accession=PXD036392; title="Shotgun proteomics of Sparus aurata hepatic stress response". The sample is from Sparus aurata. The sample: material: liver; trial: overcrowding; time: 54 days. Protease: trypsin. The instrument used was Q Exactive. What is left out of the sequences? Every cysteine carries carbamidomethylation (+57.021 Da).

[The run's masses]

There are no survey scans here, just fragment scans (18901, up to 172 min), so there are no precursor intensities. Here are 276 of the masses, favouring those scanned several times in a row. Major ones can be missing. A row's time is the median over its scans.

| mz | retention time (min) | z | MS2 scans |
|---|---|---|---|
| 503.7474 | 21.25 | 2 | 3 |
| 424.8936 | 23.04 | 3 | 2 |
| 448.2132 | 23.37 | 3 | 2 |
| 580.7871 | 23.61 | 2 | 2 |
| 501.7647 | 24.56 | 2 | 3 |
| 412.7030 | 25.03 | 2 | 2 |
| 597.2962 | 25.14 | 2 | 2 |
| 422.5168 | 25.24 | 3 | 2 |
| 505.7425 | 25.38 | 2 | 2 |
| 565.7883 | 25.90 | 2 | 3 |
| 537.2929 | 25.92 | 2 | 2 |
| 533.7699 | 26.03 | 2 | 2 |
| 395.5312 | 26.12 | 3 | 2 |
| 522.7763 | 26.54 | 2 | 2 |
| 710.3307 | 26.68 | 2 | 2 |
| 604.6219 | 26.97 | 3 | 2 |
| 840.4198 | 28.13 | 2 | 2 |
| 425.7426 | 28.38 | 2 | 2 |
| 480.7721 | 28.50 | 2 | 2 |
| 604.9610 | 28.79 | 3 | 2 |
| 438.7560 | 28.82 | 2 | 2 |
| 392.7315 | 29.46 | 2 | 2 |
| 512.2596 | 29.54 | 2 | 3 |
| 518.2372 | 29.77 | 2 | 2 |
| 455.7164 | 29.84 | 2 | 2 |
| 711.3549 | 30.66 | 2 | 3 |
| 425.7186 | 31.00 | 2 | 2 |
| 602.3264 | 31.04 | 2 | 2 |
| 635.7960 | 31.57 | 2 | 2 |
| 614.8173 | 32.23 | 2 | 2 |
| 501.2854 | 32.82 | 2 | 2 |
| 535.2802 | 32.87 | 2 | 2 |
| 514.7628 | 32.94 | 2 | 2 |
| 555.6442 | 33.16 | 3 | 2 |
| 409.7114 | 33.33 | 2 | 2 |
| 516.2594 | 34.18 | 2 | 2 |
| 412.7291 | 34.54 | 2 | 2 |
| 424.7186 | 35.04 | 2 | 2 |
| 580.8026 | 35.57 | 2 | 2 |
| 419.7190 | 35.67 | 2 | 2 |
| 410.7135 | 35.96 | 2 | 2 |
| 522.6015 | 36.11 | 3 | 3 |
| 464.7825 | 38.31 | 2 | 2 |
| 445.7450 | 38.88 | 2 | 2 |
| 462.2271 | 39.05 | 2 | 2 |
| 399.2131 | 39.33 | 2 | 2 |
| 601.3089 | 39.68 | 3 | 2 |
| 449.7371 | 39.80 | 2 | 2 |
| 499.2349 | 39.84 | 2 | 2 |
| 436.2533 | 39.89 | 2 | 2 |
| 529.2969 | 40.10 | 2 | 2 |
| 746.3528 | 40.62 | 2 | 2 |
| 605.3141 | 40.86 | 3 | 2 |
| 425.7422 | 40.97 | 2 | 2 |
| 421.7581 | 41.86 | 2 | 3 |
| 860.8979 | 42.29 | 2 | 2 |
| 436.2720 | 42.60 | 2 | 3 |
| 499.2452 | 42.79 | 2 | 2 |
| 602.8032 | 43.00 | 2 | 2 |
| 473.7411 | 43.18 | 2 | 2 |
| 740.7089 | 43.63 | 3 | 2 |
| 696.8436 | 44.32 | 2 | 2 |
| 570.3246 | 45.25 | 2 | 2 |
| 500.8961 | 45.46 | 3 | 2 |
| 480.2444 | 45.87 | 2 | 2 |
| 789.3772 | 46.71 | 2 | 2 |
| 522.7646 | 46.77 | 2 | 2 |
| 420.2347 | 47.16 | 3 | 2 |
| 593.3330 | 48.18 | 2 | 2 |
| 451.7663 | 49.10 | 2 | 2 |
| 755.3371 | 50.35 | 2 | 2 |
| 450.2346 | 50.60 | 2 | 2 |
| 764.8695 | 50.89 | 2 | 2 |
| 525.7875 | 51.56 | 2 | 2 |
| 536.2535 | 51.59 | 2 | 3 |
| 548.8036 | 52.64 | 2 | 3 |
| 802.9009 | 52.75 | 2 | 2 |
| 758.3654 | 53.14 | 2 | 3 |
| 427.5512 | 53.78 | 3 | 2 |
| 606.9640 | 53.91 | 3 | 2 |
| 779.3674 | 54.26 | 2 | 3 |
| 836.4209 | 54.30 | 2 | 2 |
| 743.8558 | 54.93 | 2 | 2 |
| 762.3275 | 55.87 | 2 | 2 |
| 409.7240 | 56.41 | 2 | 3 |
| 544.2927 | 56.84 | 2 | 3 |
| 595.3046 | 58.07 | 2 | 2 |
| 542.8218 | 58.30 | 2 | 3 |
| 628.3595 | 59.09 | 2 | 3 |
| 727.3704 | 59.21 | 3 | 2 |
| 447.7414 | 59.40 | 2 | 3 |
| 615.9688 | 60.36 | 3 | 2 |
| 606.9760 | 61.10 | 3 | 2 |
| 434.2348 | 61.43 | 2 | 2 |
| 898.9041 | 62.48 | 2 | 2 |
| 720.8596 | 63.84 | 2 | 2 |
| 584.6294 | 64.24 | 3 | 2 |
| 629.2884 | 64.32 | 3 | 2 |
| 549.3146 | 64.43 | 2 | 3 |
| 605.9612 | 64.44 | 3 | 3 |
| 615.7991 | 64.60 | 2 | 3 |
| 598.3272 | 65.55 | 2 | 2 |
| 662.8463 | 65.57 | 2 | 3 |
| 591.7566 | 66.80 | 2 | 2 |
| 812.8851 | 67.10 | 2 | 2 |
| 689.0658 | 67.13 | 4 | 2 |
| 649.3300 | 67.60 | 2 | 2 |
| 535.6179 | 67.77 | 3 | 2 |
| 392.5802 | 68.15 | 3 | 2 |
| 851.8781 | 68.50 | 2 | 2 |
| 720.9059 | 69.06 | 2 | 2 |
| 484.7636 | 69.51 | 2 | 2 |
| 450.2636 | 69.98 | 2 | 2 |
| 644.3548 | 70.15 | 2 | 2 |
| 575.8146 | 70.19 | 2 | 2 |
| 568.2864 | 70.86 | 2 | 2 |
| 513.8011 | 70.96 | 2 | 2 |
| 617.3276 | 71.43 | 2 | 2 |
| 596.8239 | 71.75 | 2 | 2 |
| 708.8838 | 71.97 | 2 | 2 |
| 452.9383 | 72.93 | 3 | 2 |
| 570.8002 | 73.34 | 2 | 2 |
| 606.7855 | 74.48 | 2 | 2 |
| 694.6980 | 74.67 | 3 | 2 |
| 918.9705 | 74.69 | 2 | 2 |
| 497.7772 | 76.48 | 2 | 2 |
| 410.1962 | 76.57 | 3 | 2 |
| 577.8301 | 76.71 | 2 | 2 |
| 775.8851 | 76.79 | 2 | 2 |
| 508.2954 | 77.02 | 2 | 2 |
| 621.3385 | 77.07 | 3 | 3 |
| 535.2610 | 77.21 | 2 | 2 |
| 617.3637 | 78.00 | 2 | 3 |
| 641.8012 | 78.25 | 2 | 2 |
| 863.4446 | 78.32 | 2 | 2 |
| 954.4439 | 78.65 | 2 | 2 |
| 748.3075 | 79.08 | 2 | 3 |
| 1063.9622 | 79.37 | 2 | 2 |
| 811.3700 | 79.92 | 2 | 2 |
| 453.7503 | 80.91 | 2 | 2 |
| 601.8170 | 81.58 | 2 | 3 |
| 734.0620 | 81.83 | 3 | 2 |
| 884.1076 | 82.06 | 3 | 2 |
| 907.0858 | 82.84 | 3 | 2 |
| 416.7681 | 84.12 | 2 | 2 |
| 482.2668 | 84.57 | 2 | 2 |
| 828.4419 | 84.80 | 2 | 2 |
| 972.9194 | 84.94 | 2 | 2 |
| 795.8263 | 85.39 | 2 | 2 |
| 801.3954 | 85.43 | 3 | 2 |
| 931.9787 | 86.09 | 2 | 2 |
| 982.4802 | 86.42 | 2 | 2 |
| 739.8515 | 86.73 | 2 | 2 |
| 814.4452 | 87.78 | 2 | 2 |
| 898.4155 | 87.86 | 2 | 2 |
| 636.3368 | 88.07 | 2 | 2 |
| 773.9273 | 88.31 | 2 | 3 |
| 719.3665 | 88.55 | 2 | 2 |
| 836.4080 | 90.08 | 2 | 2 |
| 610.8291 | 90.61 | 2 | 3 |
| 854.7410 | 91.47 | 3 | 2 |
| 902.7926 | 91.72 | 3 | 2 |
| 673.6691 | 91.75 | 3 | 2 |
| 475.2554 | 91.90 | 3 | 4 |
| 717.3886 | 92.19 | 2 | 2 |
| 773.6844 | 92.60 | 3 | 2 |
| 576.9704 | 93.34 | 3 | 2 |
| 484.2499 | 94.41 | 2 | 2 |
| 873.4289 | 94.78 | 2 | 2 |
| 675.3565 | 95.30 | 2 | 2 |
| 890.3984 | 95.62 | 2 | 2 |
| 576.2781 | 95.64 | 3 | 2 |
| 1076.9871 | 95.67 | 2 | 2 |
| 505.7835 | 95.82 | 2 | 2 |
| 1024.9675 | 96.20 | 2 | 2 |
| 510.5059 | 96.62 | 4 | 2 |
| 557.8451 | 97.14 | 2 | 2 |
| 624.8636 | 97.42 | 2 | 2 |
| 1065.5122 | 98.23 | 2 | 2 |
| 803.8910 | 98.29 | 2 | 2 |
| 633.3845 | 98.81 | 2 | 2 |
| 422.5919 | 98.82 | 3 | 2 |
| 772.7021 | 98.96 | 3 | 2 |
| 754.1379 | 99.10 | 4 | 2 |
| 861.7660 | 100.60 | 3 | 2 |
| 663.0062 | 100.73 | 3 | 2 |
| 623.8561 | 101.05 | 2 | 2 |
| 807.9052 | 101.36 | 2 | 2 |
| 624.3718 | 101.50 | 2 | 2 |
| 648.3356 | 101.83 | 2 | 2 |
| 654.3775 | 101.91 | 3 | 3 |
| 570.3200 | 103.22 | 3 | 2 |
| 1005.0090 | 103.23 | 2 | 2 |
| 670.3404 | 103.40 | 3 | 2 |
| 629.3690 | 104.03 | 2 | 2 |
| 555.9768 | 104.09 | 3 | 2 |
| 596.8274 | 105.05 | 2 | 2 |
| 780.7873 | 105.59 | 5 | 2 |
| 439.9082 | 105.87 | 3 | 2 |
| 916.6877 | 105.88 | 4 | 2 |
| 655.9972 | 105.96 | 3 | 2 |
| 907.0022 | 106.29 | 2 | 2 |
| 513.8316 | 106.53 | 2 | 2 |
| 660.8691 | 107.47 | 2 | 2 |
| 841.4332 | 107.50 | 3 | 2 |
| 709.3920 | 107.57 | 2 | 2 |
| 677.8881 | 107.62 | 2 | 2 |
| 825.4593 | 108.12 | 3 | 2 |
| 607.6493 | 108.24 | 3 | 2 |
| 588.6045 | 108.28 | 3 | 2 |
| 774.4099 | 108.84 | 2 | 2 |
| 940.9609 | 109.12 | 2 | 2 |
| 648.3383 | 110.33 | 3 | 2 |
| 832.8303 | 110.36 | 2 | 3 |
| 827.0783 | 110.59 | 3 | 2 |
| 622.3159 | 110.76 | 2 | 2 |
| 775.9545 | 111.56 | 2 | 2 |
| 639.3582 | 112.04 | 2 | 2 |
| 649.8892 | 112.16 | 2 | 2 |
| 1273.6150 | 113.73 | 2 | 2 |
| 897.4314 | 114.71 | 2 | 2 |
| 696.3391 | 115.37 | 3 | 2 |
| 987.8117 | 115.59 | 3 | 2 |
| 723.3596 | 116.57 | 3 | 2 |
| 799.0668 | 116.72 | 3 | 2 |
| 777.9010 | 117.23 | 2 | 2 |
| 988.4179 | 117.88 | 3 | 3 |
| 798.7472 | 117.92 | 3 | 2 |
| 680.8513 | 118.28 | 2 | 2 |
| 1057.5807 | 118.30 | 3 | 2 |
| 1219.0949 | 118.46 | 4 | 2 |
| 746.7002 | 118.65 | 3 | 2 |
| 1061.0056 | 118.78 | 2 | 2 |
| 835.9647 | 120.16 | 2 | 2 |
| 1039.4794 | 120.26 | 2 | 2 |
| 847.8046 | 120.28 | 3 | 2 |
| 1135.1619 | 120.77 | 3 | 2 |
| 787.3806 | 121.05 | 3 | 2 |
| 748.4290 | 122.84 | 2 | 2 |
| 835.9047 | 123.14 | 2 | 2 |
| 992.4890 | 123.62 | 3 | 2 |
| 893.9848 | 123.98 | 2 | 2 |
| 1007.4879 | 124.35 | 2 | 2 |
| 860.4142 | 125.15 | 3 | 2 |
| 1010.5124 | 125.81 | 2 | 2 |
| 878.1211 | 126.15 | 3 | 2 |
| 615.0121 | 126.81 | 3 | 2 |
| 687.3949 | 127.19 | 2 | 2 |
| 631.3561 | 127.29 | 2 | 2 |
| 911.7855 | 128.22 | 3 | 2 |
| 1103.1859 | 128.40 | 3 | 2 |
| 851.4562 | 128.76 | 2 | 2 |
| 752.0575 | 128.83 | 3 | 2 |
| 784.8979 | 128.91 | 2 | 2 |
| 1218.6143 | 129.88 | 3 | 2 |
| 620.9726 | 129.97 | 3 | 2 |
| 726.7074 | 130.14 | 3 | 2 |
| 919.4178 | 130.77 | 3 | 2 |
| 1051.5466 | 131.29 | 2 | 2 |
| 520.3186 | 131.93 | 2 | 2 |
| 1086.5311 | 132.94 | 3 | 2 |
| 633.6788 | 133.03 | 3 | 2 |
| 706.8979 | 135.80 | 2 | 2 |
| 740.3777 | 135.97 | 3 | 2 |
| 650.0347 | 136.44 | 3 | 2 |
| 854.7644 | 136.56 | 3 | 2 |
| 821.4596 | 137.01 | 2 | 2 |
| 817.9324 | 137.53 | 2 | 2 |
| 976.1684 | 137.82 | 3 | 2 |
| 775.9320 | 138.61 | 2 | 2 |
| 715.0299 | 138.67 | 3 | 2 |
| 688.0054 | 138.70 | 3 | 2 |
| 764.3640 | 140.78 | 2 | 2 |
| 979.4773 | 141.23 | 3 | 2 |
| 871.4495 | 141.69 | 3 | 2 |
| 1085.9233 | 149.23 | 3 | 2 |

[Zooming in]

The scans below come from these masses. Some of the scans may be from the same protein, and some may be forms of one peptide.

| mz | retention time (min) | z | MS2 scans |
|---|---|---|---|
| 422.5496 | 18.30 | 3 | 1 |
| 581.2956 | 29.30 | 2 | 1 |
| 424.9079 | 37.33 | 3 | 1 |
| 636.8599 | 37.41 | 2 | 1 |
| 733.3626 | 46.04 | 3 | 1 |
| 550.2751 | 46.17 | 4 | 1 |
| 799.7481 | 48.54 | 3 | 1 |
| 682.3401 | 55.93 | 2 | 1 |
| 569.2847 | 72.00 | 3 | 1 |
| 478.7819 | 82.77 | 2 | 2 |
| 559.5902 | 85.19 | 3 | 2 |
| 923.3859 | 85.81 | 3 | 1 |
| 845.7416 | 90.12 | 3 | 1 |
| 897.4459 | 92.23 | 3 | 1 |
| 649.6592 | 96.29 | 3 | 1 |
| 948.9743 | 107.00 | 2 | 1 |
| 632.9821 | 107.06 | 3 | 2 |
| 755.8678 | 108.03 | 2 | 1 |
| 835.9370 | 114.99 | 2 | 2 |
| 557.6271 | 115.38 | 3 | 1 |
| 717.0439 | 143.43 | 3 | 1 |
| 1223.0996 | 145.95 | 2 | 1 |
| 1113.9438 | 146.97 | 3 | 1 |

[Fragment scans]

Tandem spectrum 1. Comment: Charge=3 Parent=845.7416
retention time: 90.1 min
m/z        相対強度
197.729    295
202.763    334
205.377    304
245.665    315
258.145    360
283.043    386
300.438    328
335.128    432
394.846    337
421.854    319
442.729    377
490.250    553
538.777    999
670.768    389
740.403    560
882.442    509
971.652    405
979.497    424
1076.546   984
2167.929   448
Rank 1: GLNIGPDTEGTAGFEPPPEQQQPR (low, 60%)
Ion assignments:
mz,ion
882.442,y7
979.497,y8
490.250,y8(2+)
1076.546,y9
538.777,y9(2+)

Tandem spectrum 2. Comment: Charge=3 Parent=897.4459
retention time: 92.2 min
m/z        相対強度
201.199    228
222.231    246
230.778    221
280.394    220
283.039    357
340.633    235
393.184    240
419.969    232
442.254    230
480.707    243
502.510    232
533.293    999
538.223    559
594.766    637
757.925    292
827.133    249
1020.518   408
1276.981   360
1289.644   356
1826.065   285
Rank 1: HHAEEPSATDLLAGQLSSDVVPTSTK (low, 60%)
Ion assignments:
mz,ion
533.293,y5
1020.518,y10
480.707,b9(2+)
538.223,b10(2+)
594.766,b11(2+)

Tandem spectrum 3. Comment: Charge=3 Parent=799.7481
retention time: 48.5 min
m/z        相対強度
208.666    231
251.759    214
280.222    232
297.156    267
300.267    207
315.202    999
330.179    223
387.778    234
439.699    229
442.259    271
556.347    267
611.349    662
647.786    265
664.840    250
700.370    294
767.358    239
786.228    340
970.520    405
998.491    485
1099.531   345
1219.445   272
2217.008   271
Rank 1: KPSEGVTLTGISQTGSDQPAQPAK (low, 60%)
Ion assignments:
mz,ion
315.202,y3
611.349,y6
998.491,y10
1099.531,y11
970.520,b10
700.370,b14(2+)
297.156,int. QPA

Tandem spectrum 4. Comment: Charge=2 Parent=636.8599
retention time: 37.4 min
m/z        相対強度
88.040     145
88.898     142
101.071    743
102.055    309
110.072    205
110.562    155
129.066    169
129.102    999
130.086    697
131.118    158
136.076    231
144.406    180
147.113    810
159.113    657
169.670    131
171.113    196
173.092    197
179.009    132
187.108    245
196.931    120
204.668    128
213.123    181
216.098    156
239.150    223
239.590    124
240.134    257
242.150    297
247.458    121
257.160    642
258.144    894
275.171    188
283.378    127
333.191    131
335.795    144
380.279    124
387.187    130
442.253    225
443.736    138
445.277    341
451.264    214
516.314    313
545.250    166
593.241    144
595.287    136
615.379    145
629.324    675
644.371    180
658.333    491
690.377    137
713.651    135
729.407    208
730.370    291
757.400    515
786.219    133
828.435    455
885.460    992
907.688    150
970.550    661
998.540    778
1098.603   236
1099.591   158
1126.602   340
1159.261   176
Rank 1: MREQLVAGLQK (high, 99%)
Ion assignments:
mz,ion
147.113,y1
275.171,y2
445.277,y4
516.314,y5
615.379,y6
545.250,b4
658.333,b5
757.400,b6
828.435,b7
885.460,b8
998.540,b9
1126.602,b10
129.102,y1-H2O
130.086,y1-NH3
257.160,y2-H2O
258.144,y2-NH3
729.407,a6
970.550,a9
1098.603,a10
242.150,int. AGL
101.071,imm(Q)
102.055,imm(E)

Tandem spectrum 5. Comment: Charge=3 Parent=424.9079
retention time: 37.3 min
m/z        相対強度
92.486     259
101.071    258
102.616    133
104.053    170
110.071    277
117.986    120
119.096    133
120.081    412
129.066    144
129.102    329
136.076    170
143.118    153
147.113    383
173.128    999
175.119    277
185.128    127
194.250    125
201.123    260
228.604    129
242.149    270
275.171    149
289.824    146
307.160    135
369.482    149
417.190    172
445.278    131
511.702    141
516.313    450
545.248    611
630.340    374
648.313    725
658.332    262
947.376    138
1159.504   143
The same neutral mass as scan 4, at another charge and at about the same time. Recurring here: scan 4's b4, b5, y1, y2, y4 and y5.
Rank 1: MREQLVAGLQK (high, 99%)
Ion assignments:
mz,ion
147.113,y1
275.171,y2
445.278,y4
516.313,y5
417.190,b3
545.248,b4
658.332,b5
129.102,y1-H2O
630.340,a5
242.149,int. AGL
101.071,imm(Q)
104.053,imm(M)

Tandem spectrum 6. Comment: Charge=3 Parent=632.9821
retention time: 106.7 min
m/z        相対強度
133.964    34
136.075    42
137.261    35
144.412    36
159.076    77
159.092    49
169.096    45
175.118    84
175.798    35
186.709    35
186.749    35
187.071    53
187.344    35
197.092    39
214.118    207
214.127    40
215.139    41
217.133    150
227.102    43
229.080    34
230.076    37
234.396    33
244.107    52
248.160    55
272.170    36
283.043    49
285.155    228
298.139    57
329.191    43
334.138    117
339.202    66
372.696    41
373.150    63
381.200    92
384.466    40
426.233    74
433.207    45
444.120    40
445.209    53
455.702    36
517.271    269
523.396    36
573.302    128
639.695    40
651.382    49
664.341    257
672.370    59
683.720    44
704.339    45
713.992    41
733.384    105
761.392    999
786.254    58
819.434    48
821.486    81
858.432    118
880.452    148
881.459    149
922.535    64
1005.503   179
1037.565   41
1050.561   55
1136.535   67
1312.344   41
Rank 1: GEFVKPEAFMPFSTGPR (high, 99%)
Ion assignments:
mz,ion
175.118,y1
272.170,y2
329.191,y3
517.271,y5
664.341,y6
761.392,y7
381.200,y7(2+)
187.071,b2
334.138,b3
433.207,b4
858.432,b8
1005.503,b9
1136.535,b10
159.076,a2
227.102,int. PE
298.139,int. PEA
426.233,int. KPEA
445.209,int. PEAF

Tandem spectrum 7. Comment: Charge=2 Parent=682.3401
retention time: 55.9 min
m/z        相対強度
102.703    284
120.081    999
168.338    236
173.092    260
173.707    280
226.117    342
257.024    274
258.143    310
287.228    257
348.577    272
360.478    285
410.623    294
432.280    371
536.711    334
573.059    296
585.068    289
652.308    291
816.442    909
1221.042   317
Rank 1: EAAFEPATDTAIK (low, 60%)
Ion assignments:
mz,ion
432.280,y4
816.442,y8
173.092,a2
120.081,imm(F)

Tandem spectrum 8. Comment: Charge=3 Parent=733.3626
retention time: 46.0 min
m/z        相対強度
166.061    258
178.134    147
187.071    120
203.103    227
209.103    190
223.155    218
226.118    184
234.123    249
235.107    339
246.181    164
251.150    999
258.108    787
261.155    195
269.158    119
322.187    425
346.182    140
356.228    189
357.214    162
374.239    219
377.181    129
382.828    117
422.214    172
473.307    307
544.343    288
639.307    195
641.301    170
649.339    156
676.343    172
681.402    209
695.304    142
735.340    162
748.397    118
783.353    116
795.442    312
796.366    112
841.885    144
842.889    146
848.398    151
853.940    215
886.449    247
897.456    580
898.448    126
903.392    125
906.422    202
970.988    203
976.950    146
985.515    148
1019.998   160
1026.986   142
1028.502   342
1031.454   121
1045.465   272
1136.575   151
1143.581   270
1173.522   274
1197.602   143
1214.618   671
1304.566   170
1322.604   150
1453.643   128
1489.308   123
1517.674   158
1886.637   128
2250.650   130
Rank 1: AADFSGRPQDQMVNHAVQVK (high, 99%)
Ion assignments:
mz,ion
246.181,y2
374.239,y3
473.307,y4
544.343,y5
681.402,y6
795.442,y7
853.940,y15(2+)
897.456,y16(2+)
970.988,y17(2+)
1028.502,y18(2+)
258.108,b3
1045.465,b10
1173.522,b11
1304.566,b12
1517.674,b14
976.950,b18(2+)
356.228,y3-H2O
357.214,y3-NH3
1136.575,y10-NH3
1019.998,y18-NH3(2+)
422.214,int. VNHA

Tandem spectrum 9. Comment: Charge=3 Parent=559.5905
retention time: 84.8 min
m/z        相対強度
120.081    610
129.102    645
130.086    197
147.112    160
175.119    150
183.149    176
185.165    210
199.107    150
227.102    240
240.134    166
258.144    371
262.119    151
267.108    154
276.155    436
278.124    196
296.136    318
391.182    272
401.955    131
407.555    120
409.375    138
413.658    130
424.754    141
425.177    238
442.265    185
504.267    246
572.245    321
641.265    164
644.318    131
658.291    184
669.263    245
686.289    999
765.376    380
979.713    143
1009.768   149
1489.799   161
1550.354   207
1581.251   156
Rank 1: SAHEFNPENFLDEK (high, 99%)
Ion assignments:
mz,ion
147.112,y1
276.155,y2
391.182,y3
504.267,y4
765.376,y6
296.136,b3
425.177,b4
572.245,b5
686.289,b6
129.102,y1-H2O
130.086,y1-NH3
258.144,y2-H2O
278.124,b3-H2O
669.263,b6-NH3
658.291,a6
199.107,int. PE-CO
227.102,int. PE
262.119,int. FN
267.108,int. HE
120.081,imm(F)

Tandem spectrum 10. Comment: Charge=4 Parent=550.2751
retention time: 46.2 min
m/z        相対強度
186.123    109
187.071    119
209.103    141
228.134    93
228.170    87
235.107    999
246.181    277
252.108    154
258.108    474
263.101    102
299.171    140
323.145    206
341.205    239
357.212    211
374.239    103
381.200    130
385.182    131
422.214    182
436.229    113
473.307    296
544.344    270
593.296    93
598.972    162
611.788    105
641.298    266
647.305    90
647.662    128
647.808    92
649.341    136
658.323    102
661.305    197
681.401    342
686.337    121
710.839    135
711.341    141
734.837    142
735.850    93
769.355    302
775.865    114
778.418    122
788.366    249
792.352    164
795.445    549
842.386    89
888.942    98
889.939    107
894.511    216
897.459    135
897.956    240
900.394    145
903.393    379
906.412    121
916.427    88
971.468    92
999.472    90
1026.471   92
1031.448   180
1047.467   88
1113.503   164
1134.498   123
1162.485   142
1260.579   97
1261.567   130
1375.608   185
The same neutral mass as scan 8, in a different charge state and at about the same time. The peaks in common include that scan's b3, y2, y3, y4, y5, y6, y7 and y16(2+).
Rank 1: AADFSGRPQDQMVNHAVQVK (high, 99%)
Ion assignments:
mz,ion
246.181,y2
374.239,y3
473.307,y4
544.344,y5
681.401,y6
341.205,y6(2+)
795.445,y7
894.511,y8
897.459,y16(2+)
647.662,y17(3+)
258.108,b3
228.170,y2-H2O
357.212,y3-NH3
778.418,y7-NH3
888.942,y16-NH3(2+)
299.171,int. AVQ
323.145,int. NHA
422.214,int. VNHA
436.229,int. HAVQ
897.956,y16(2+) 13C

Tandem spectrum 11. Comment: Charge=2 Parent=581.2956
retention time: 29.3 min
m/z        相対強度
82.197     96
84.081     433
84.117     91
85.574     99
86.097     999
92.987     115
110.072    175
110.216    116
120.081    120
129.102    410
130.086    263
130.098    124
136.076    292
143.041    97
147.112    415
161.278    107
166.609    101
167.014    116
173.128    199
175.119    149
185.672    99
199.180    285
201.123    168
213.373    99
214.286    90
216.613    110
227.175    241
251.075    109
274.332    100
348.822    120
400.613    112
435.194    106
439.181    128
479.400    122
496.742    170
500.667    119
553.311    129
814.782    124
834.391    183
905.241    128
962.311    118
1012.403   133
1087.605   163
Rank 1: unknown

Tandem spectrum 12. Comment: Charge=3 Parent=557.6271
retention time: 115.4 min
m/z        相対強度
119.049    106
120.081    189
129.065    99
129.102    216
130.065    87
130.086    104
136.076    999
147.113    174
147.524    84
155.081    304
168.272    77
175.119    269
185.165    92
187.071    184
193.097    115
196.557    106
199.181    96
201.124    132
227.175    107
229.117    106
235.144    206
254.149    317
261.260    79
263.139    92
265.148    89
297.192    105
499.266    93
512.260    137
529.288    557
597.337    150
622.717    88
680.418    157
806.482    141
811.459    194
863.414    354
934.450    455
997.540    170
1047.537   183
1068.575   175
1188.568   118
Rank 1: ADAPGVILAGYNPAWR (fairly high, 90%)
Ion assignments:
mz,ion
175.119,y1
529.288,y4
265.148,y4(2+)
863.414,y7
934.450,y8
1047.537,y9
187.071,b2
512.260,y4-NH3
129.065,int. AG
155.081,int. PG
199.181,int. IL-CO
227.175,int. IL
254.149,int. PGV
136.076,imm(Y)

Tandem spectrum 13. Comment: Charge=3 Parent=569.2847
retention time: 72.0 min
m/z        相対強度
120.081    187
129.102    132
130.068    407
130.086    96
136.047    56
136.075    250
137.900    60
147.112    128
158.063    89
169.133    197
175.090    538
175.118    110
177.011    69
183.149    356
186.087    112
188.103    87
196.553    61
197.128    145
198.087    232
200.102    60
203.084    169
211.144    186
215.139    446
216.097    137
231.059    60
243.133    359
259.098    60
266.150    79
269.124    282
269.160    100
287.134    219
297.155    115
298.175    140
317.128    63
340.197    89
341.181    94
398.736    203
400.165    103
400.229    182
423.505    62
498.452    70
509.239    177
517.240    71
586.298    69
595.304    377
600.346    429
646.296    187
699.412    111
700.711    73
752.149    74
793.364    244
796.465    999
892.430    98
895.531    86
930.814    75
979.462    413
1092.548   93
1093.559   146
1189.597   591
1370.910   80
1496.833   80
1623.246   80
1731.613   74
Rank 1: MANTVPLSVFHCTTK (high, 99%)
Ion assignments:
mz,ion
147.112,y1
509.239,y4
646.296,y5
793.364,y6
892.430,y7
979.462,y8
1092.548,y9
1189.597,y10
595.304,y10(2+)
203.084,b2
317.128,b3
517.240,b5
129.102,y1-H2O
130.086,y1-NH3
586.298,y10-H2O(2+)
400.165,b4-H2O
175.090,a2
269.124,int. ANT-H2O
287.134,int. ANT
298.175,int. TVP
120.081,imm(F)

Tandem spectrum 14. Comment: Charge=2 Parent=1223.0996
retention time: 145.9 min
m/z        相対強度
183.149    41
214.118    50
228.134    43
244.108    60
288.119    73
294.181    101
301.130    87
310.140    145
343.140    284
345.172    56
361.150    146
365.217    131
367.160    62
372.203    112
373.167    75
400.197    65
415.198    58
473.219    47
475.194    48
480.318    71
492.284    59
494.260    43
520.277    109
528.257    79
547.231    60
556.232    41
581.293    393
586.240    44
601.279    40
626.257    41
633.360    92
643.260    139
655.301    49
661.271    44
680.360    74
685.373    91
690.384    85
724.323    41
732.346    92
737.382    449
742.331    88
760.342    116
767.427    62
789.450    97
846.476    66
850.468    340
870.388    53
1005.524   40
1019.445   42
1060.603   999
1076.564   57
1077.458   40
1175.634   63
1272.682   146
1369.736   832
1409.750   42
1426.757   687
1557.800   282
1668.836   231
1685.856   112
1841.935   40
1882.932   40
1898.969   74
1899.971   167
Rank 1: SSWWGGVQMGPPDPILGVSEAFK (high, 99%)
Ion assignments:
mz,ion
294.181,y2
365.217,y3
494.260,y4
581.293,y5
680.360,y6
737.382,y7
850.468,y8
1060.603,y10
1175.634,y11
1272.682,y12
1369.736,y13
685.373,y13(2+)
1426.757,y14
1557.800,y15
1685.856,y16
1841.935,y18
1898.969,y19
361.150,b3
547.231,b4
661.271,b6
760.342,b7
1019.445,b9
1668.836,y16-NH3
343.140,b3-H2O
586.240,b5-H2O
643.260,b6-H2O
742.331,b7-H2O
870.388,b8-H2O
732.346,a7
214.118,int. GGV
228.134,int. VQ
244.108,int. WG
288.119,int. SEA
301.130,int. WGG
310.140,int. PPD
345.172,int. WW-CO
367.160,int. GPPD
373.167,int. WW
400.197,int. WGGV
480.318,int. PILGV
520.277,int. PPDPI
633.360,int. PPDPIL
1899.971,y19 13C

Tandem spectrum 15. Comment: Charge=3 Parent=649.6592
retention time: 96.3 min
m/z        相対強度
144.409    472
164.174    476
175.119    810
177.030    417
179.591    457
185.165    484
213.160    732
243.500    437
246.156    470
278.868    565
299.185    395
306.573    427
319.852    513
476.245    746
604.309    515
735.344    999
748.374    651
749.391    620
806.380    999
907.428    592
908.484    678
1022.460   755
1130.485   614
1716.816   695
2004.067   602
Rank 1: VLNYAPGPLDTAMQTEAR (high, 99%)
Ion assignments:
mz,ion
175.119,y1
246.156,y2
476.245,y4
604.309,y5
735.344,y6
806.380,y7
907.428,y8
1022.460,y9
213.160,b2
179.591,y3-NH3(2+)
1716.816,y16-H2O
908.484,b9-NH3
185.165,a2

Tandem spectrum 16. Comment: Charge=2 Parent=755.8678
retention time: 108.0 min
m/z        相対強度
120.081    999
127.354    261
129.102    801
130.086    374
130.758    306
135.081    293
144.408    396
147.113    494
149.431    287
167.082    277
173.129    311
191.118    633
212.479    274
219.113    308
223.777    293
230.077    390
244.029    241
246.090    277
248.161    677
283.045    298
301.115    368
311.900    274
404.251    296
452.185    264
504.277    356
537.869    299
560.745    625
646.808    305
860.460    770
Rank 1: not identified

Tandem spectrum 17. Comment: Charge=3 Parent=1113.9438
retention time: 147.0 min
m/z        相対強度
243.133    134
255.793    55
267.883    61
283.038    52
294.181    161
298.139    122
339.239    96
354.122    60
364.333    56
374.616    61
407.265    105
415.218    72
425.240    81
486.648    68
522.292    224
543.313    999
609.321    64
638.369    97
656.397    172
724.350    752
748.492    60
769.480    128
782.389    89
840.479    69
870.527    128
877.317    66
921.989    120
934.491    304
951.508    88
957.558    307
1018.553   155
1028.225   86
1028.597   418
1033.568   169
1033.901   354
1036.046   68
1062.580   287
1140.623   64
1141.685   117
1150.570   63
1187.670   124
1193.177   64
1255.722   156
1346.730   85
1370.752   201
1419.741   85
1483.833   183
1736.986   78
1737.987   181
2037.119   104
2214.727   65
Rank 1: LEPPVLDSDPLKPMAGPVLDNLASTLLPEAVK (fairly high, 90%)
Ion assignments:
mz,ion
543.313,y5
656.397,y6
769.480,y7
870.527,y8
957.558,y9
1028.597,y10
1141.685,y11
1255.722,y12
1370.752,y13
1483.833,y14
840.479,y16(2+)
1736.986,y17
1018.553,y20(2+)
1187.670,y23(2+)
243.133,b2
294.181,int. PPV
298.139,int. PEA
339.239,int. PLK
407.265,int. PPVL
415.218,int. VLDS
425.240,int. PVLD
522.292,int. PPVLD
609.321,int. PPVLDS
638.369,int. PLKPMA

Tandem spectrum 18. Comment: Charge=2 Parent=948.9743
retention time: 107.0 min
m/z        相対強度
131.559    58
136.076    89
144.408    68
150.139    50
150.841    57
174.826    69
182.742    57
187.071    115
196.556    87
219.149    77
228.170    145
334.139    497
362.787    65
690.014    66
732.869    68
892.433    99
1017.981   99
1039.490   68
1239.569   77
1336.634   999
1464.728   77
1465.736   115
Rank 1: GEFVKPEAFMPFSTGPR (fairly high, 90%)
Ion assignments:
mz,ion
892.433,y8
1239.569,y11
1336.634,y12
1464.728,y13
732.869,y13(2+)
187.071,b2
334.139,b3
228.170,int. VK
1465.736,y13 13C

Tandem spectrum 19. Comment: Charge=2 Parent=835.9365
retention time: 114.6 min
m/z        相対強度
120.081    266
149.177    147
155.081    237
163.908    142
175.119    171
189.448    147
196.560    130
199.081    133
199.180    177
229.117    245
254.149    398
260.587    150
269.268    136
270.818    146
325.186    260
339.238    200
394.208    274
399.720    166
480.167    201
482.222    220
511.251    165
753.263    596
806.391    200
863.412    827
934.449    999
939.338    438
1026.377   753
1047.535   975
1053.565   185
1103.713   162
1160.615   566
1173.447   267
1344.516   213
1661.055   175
The same neutral mass as scan 12, at another charge. Recurring here: scan 12's y1, y7, y8 and y9.
Rank 1: ADAPGVILAGYNPAWR (fairly high, 90%)
Ion assignments:
mz,ion
175.119,y1
806.391,y6
863.412,y7
934.449,y8
1047.535,y9
1160.615,y10
511.251,b6
254.149,int. PGV
325.186,int. APGV

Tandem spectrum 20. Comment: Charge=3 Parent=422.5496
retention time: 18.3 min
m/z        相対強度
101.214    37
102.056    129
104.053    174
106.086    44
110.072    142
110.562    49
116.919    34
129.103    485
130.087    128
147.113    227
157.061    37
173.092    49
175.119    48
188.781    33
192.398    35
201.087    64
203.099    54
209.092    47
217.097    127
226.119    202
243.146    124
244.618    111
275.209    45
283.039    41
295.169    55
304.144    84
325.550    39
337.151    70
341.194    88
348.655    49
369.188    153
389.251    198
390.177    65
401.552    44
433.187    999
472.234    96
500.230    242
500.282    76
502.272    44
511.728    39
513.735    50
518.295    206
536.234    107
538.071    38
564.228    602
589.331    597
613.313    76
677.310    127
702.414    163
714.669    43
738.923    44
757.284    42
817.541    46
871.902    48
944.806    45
Rank 1: RM[Oxidation]EMLAENKK (high, 99%)
Ion assignments:
mz,ion
147.113,y1
275.209,y2
389.251,y3
518.295,y4
589.331,y5
295.169,y5(2+)
702.414,y6
304.144,b2
433.187,b3
217.097,b3(2+)
564.228,b4
677.310,b5
129.103,y1-H2O
130.087,y1-NH3
500.282,y4-H2O
369.188,b3-CH4SO
500.230,b4-CH4SO
613.313,b5-CH4SO
536.234,a4
173.092,int. AE-CO
201.087,int. AE
243.146,int. NK
102.056,imm(E)
104.053,imm(M)

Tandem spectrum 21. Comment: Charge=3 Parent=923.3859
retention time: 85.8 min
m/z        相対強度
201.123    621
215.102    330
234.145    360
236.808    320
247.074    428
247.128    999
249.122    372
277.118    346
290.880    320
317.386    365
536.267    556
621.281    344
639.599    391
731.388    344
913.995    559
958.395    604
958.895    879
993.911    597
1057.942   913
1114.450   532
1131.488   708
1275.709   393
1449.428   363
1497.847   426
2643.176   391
Rank 1: TANNNNDHLHPEENAEDAQFEMDI (low, 60%)
Ion assignments:
mz,ion
247.128,y2
1131.488,b10
958.395,b17(2+)
993.911,b18(2+)
1057.942,b19(2+)
1114.450,b10-NH3
958.895,b17(2+) 13C

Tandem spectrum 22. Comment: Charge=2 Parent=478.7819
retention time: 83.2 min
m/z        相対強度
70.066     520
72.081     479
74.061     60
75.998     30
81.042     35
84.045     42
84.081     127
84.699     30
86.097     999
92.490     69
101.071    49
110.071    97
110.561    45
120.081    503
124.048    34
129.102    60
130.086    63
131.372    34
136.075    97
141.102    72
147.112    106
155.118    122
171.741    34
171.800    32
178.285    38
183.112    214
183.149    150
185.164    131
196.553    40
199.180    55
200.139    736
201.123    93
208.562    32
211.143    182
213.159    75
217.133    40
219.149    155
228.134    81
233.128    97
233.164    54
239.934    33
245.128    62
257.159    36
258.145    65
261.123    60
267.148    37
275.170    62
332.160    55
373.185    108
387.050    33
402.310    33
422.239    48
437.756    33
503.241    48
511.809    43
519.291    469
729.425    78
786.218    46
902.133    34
Rank 1: NLPLPFQK (high, 99%)
Ion assignments:
mz,ion
147.112,y1
275.170,y2
422.239,y3
519.291,y4
729.425,y6
228.134,b2
129.102,y1-H2O
130.086,y1-NH3
257.159,y2-H2O
258.145,y2-NH3
200.139,a2
183.149,int. LP-CO
211.143,int. LP
217.133,int. PF-CO
245.128,int. PF
373.185,int. PFQ
70.066,imm(P)
84.045,imm(Q-NH3)
84.081,imm(K-NH3)
86.097,imm(L/I)
101.071,imm(Q)
120.081,imm(F)

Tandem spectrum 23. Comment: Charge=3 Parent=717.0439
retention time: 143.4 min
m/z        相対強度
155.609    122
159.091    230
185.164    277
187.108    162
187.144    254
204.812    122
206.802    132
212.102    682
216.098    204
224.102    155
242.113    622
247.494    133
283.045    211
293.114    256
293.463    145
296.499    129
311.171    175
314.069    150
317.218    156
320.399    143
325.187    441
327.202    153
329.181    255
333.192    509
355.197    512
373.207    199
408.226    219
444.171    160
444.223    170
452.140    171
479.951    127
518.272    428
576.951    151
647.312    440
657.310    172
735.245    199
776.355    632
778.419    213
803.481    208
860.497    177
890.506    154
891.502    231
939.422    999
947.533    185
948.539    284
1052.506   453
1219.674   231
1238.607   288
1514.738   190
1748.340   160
Rank 1: GTTIIPNLTSVLYEEGQWK (fairly high, 90%)
Ion assignments:
mz,ion
333.192,y2
518.272,y4
647.312,y5
776.355,y6
939.422,y7
1052.506,y8
1238.607,y10
373.207,b4
444.223,y3-NH3
242.113,b3-H2O
355.197,b4-H2O
187.108,int. SV
212.102,int. PN
293.114,int. YE
311.171,int. NLT-H2O
325.187,int. IPN
329.181,int. NLT
444.171,int. EEGQ
159.091,imm(W)

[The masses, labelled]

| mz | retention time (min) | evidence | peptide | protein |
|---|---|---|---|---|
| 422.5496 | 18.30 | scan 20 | RM[Oxidation]EMLAENKK | Cytochrome P450, family 2, subfamily X, polypeptide 9 (A0A671VJ39) |
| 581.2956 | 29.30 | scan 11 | unassigned | - |
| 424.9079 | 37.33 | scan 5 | MREQLVAGLQK | GOT2 |
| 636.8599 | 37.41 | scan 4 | MREQLVAGLQK | GOT2 |
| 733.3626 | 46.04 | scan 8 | AADFSGRPQDQMVNHAVQVK | Cytochrome P450, family 2, subfamily X, polypeptide 9 (A0A671VJ39) |
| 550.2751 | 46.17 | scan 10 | AADFSGRPQDQMVNHAVQVK | Cytochrome P450, family 2, subfamily X, polypeptide 9 (A0A671VJ39) |
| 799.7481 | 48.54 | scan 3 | KPSEGVTLTGISQTGSDQPAQPAK (uncertain) | PACSIN2, if the peptide is right |
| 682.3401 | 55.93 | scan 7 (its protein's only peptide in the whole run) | EAAFEPATDTAIK (uncertain) | CDHR1, if the peptide is right (rests on one peptide) |
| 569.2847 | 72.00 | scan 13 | MANTVPLSVFHCTTK | Cytochrome P450, family 2, subfamily X, polypeptide 9 (A0A671VJ39) |
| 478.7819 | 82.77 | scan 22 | NLPLPFQK | Cytochrome P450, family 2, subfamily X, polypeptide 9 (A0A671VJ39) |
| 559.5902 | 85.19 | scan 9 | SAHEFNPENFLDEK | Cytochrome P450, family 2, subfamily X, polypeptide 9 (A0A671VJ39) |
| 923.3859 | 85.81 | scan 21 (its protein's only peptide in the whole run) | TANNNNDHLHPEENAEDAQFEMDI (uncertain) | Eukaryotic translation initiation factor 4E binding protein 1 (A0A671XAN8), if the peptide is right (rests on one peptide) |
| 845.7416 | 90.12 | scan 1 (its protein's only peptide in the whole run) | GLNIGPDTEGTAGFEPPPEQQQPR (uncertain) | irf3, if the peptide is right (rests on one peptide) |
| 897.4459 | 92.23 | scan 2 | HHAEEPSATDLLAGQLSSDVVPTSTK (uncertain) | cast, if the peptide is right |
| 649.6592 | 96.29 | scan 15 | VLNYAPGPLDTAMQTEAR | SPR |
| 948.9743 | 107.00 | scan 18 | GEFVKPEAFMPFSTGPR | Cytochrome P450, family 2, subfamily X, polypeptide 9 (A0A671VJ39) |
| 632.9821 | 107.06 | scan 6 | GEFVKPEAFMPFSTGPR | Cytochrome P450, family 2, subfamily X, polypeptide 9 (A0A671VJ39) |
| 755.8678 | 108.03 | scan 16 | unassigned | - |
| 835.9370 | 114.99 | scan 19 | ADAPGVILAGYNPAWR | Cytochrome P450, family 2, subfamily X, polypeptide 9 (A0A671VJ39) |
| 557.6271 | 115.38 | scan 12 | ADAPGVILAGYNPAWR | Cytochrome P450, family 2, subfamily X, polypeptide 9 (A0A671VJ39) |
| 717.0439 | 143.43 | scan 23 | GTTIIPNLTSVLYEEGQWK | Cytochrome P450, family 2, subfamily X, polypeptide 9 (A0A671VJ39) |
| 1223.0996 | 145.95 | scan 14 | SSWWGGVQMGPPDPILGVSEAFK | GOT2 |
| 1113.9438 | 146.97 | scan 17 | LEPPVLDSDPLKPMAGPVLDNLASTLLPEAVK | cast |

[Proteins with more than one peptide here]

- Scans 4, 5 and 14: 2 peptides of Aspartate aminotransferase (GOT2, A0A671UCE4). These scans cover residues 28-50 and 352-362 of its 428 residues.
- Scans 6, 8, 9, 10, 12, 13, 18, 19, 20, 22 and 23: 8 peptides of Cytochrome P450, family 2, subfamily X, polypeptide 9 (LOC115586055, A0A671VJ39). These scans cover residues 90-125, 231-238, 250-259, 363-377 and 389-438 of its 494 residues.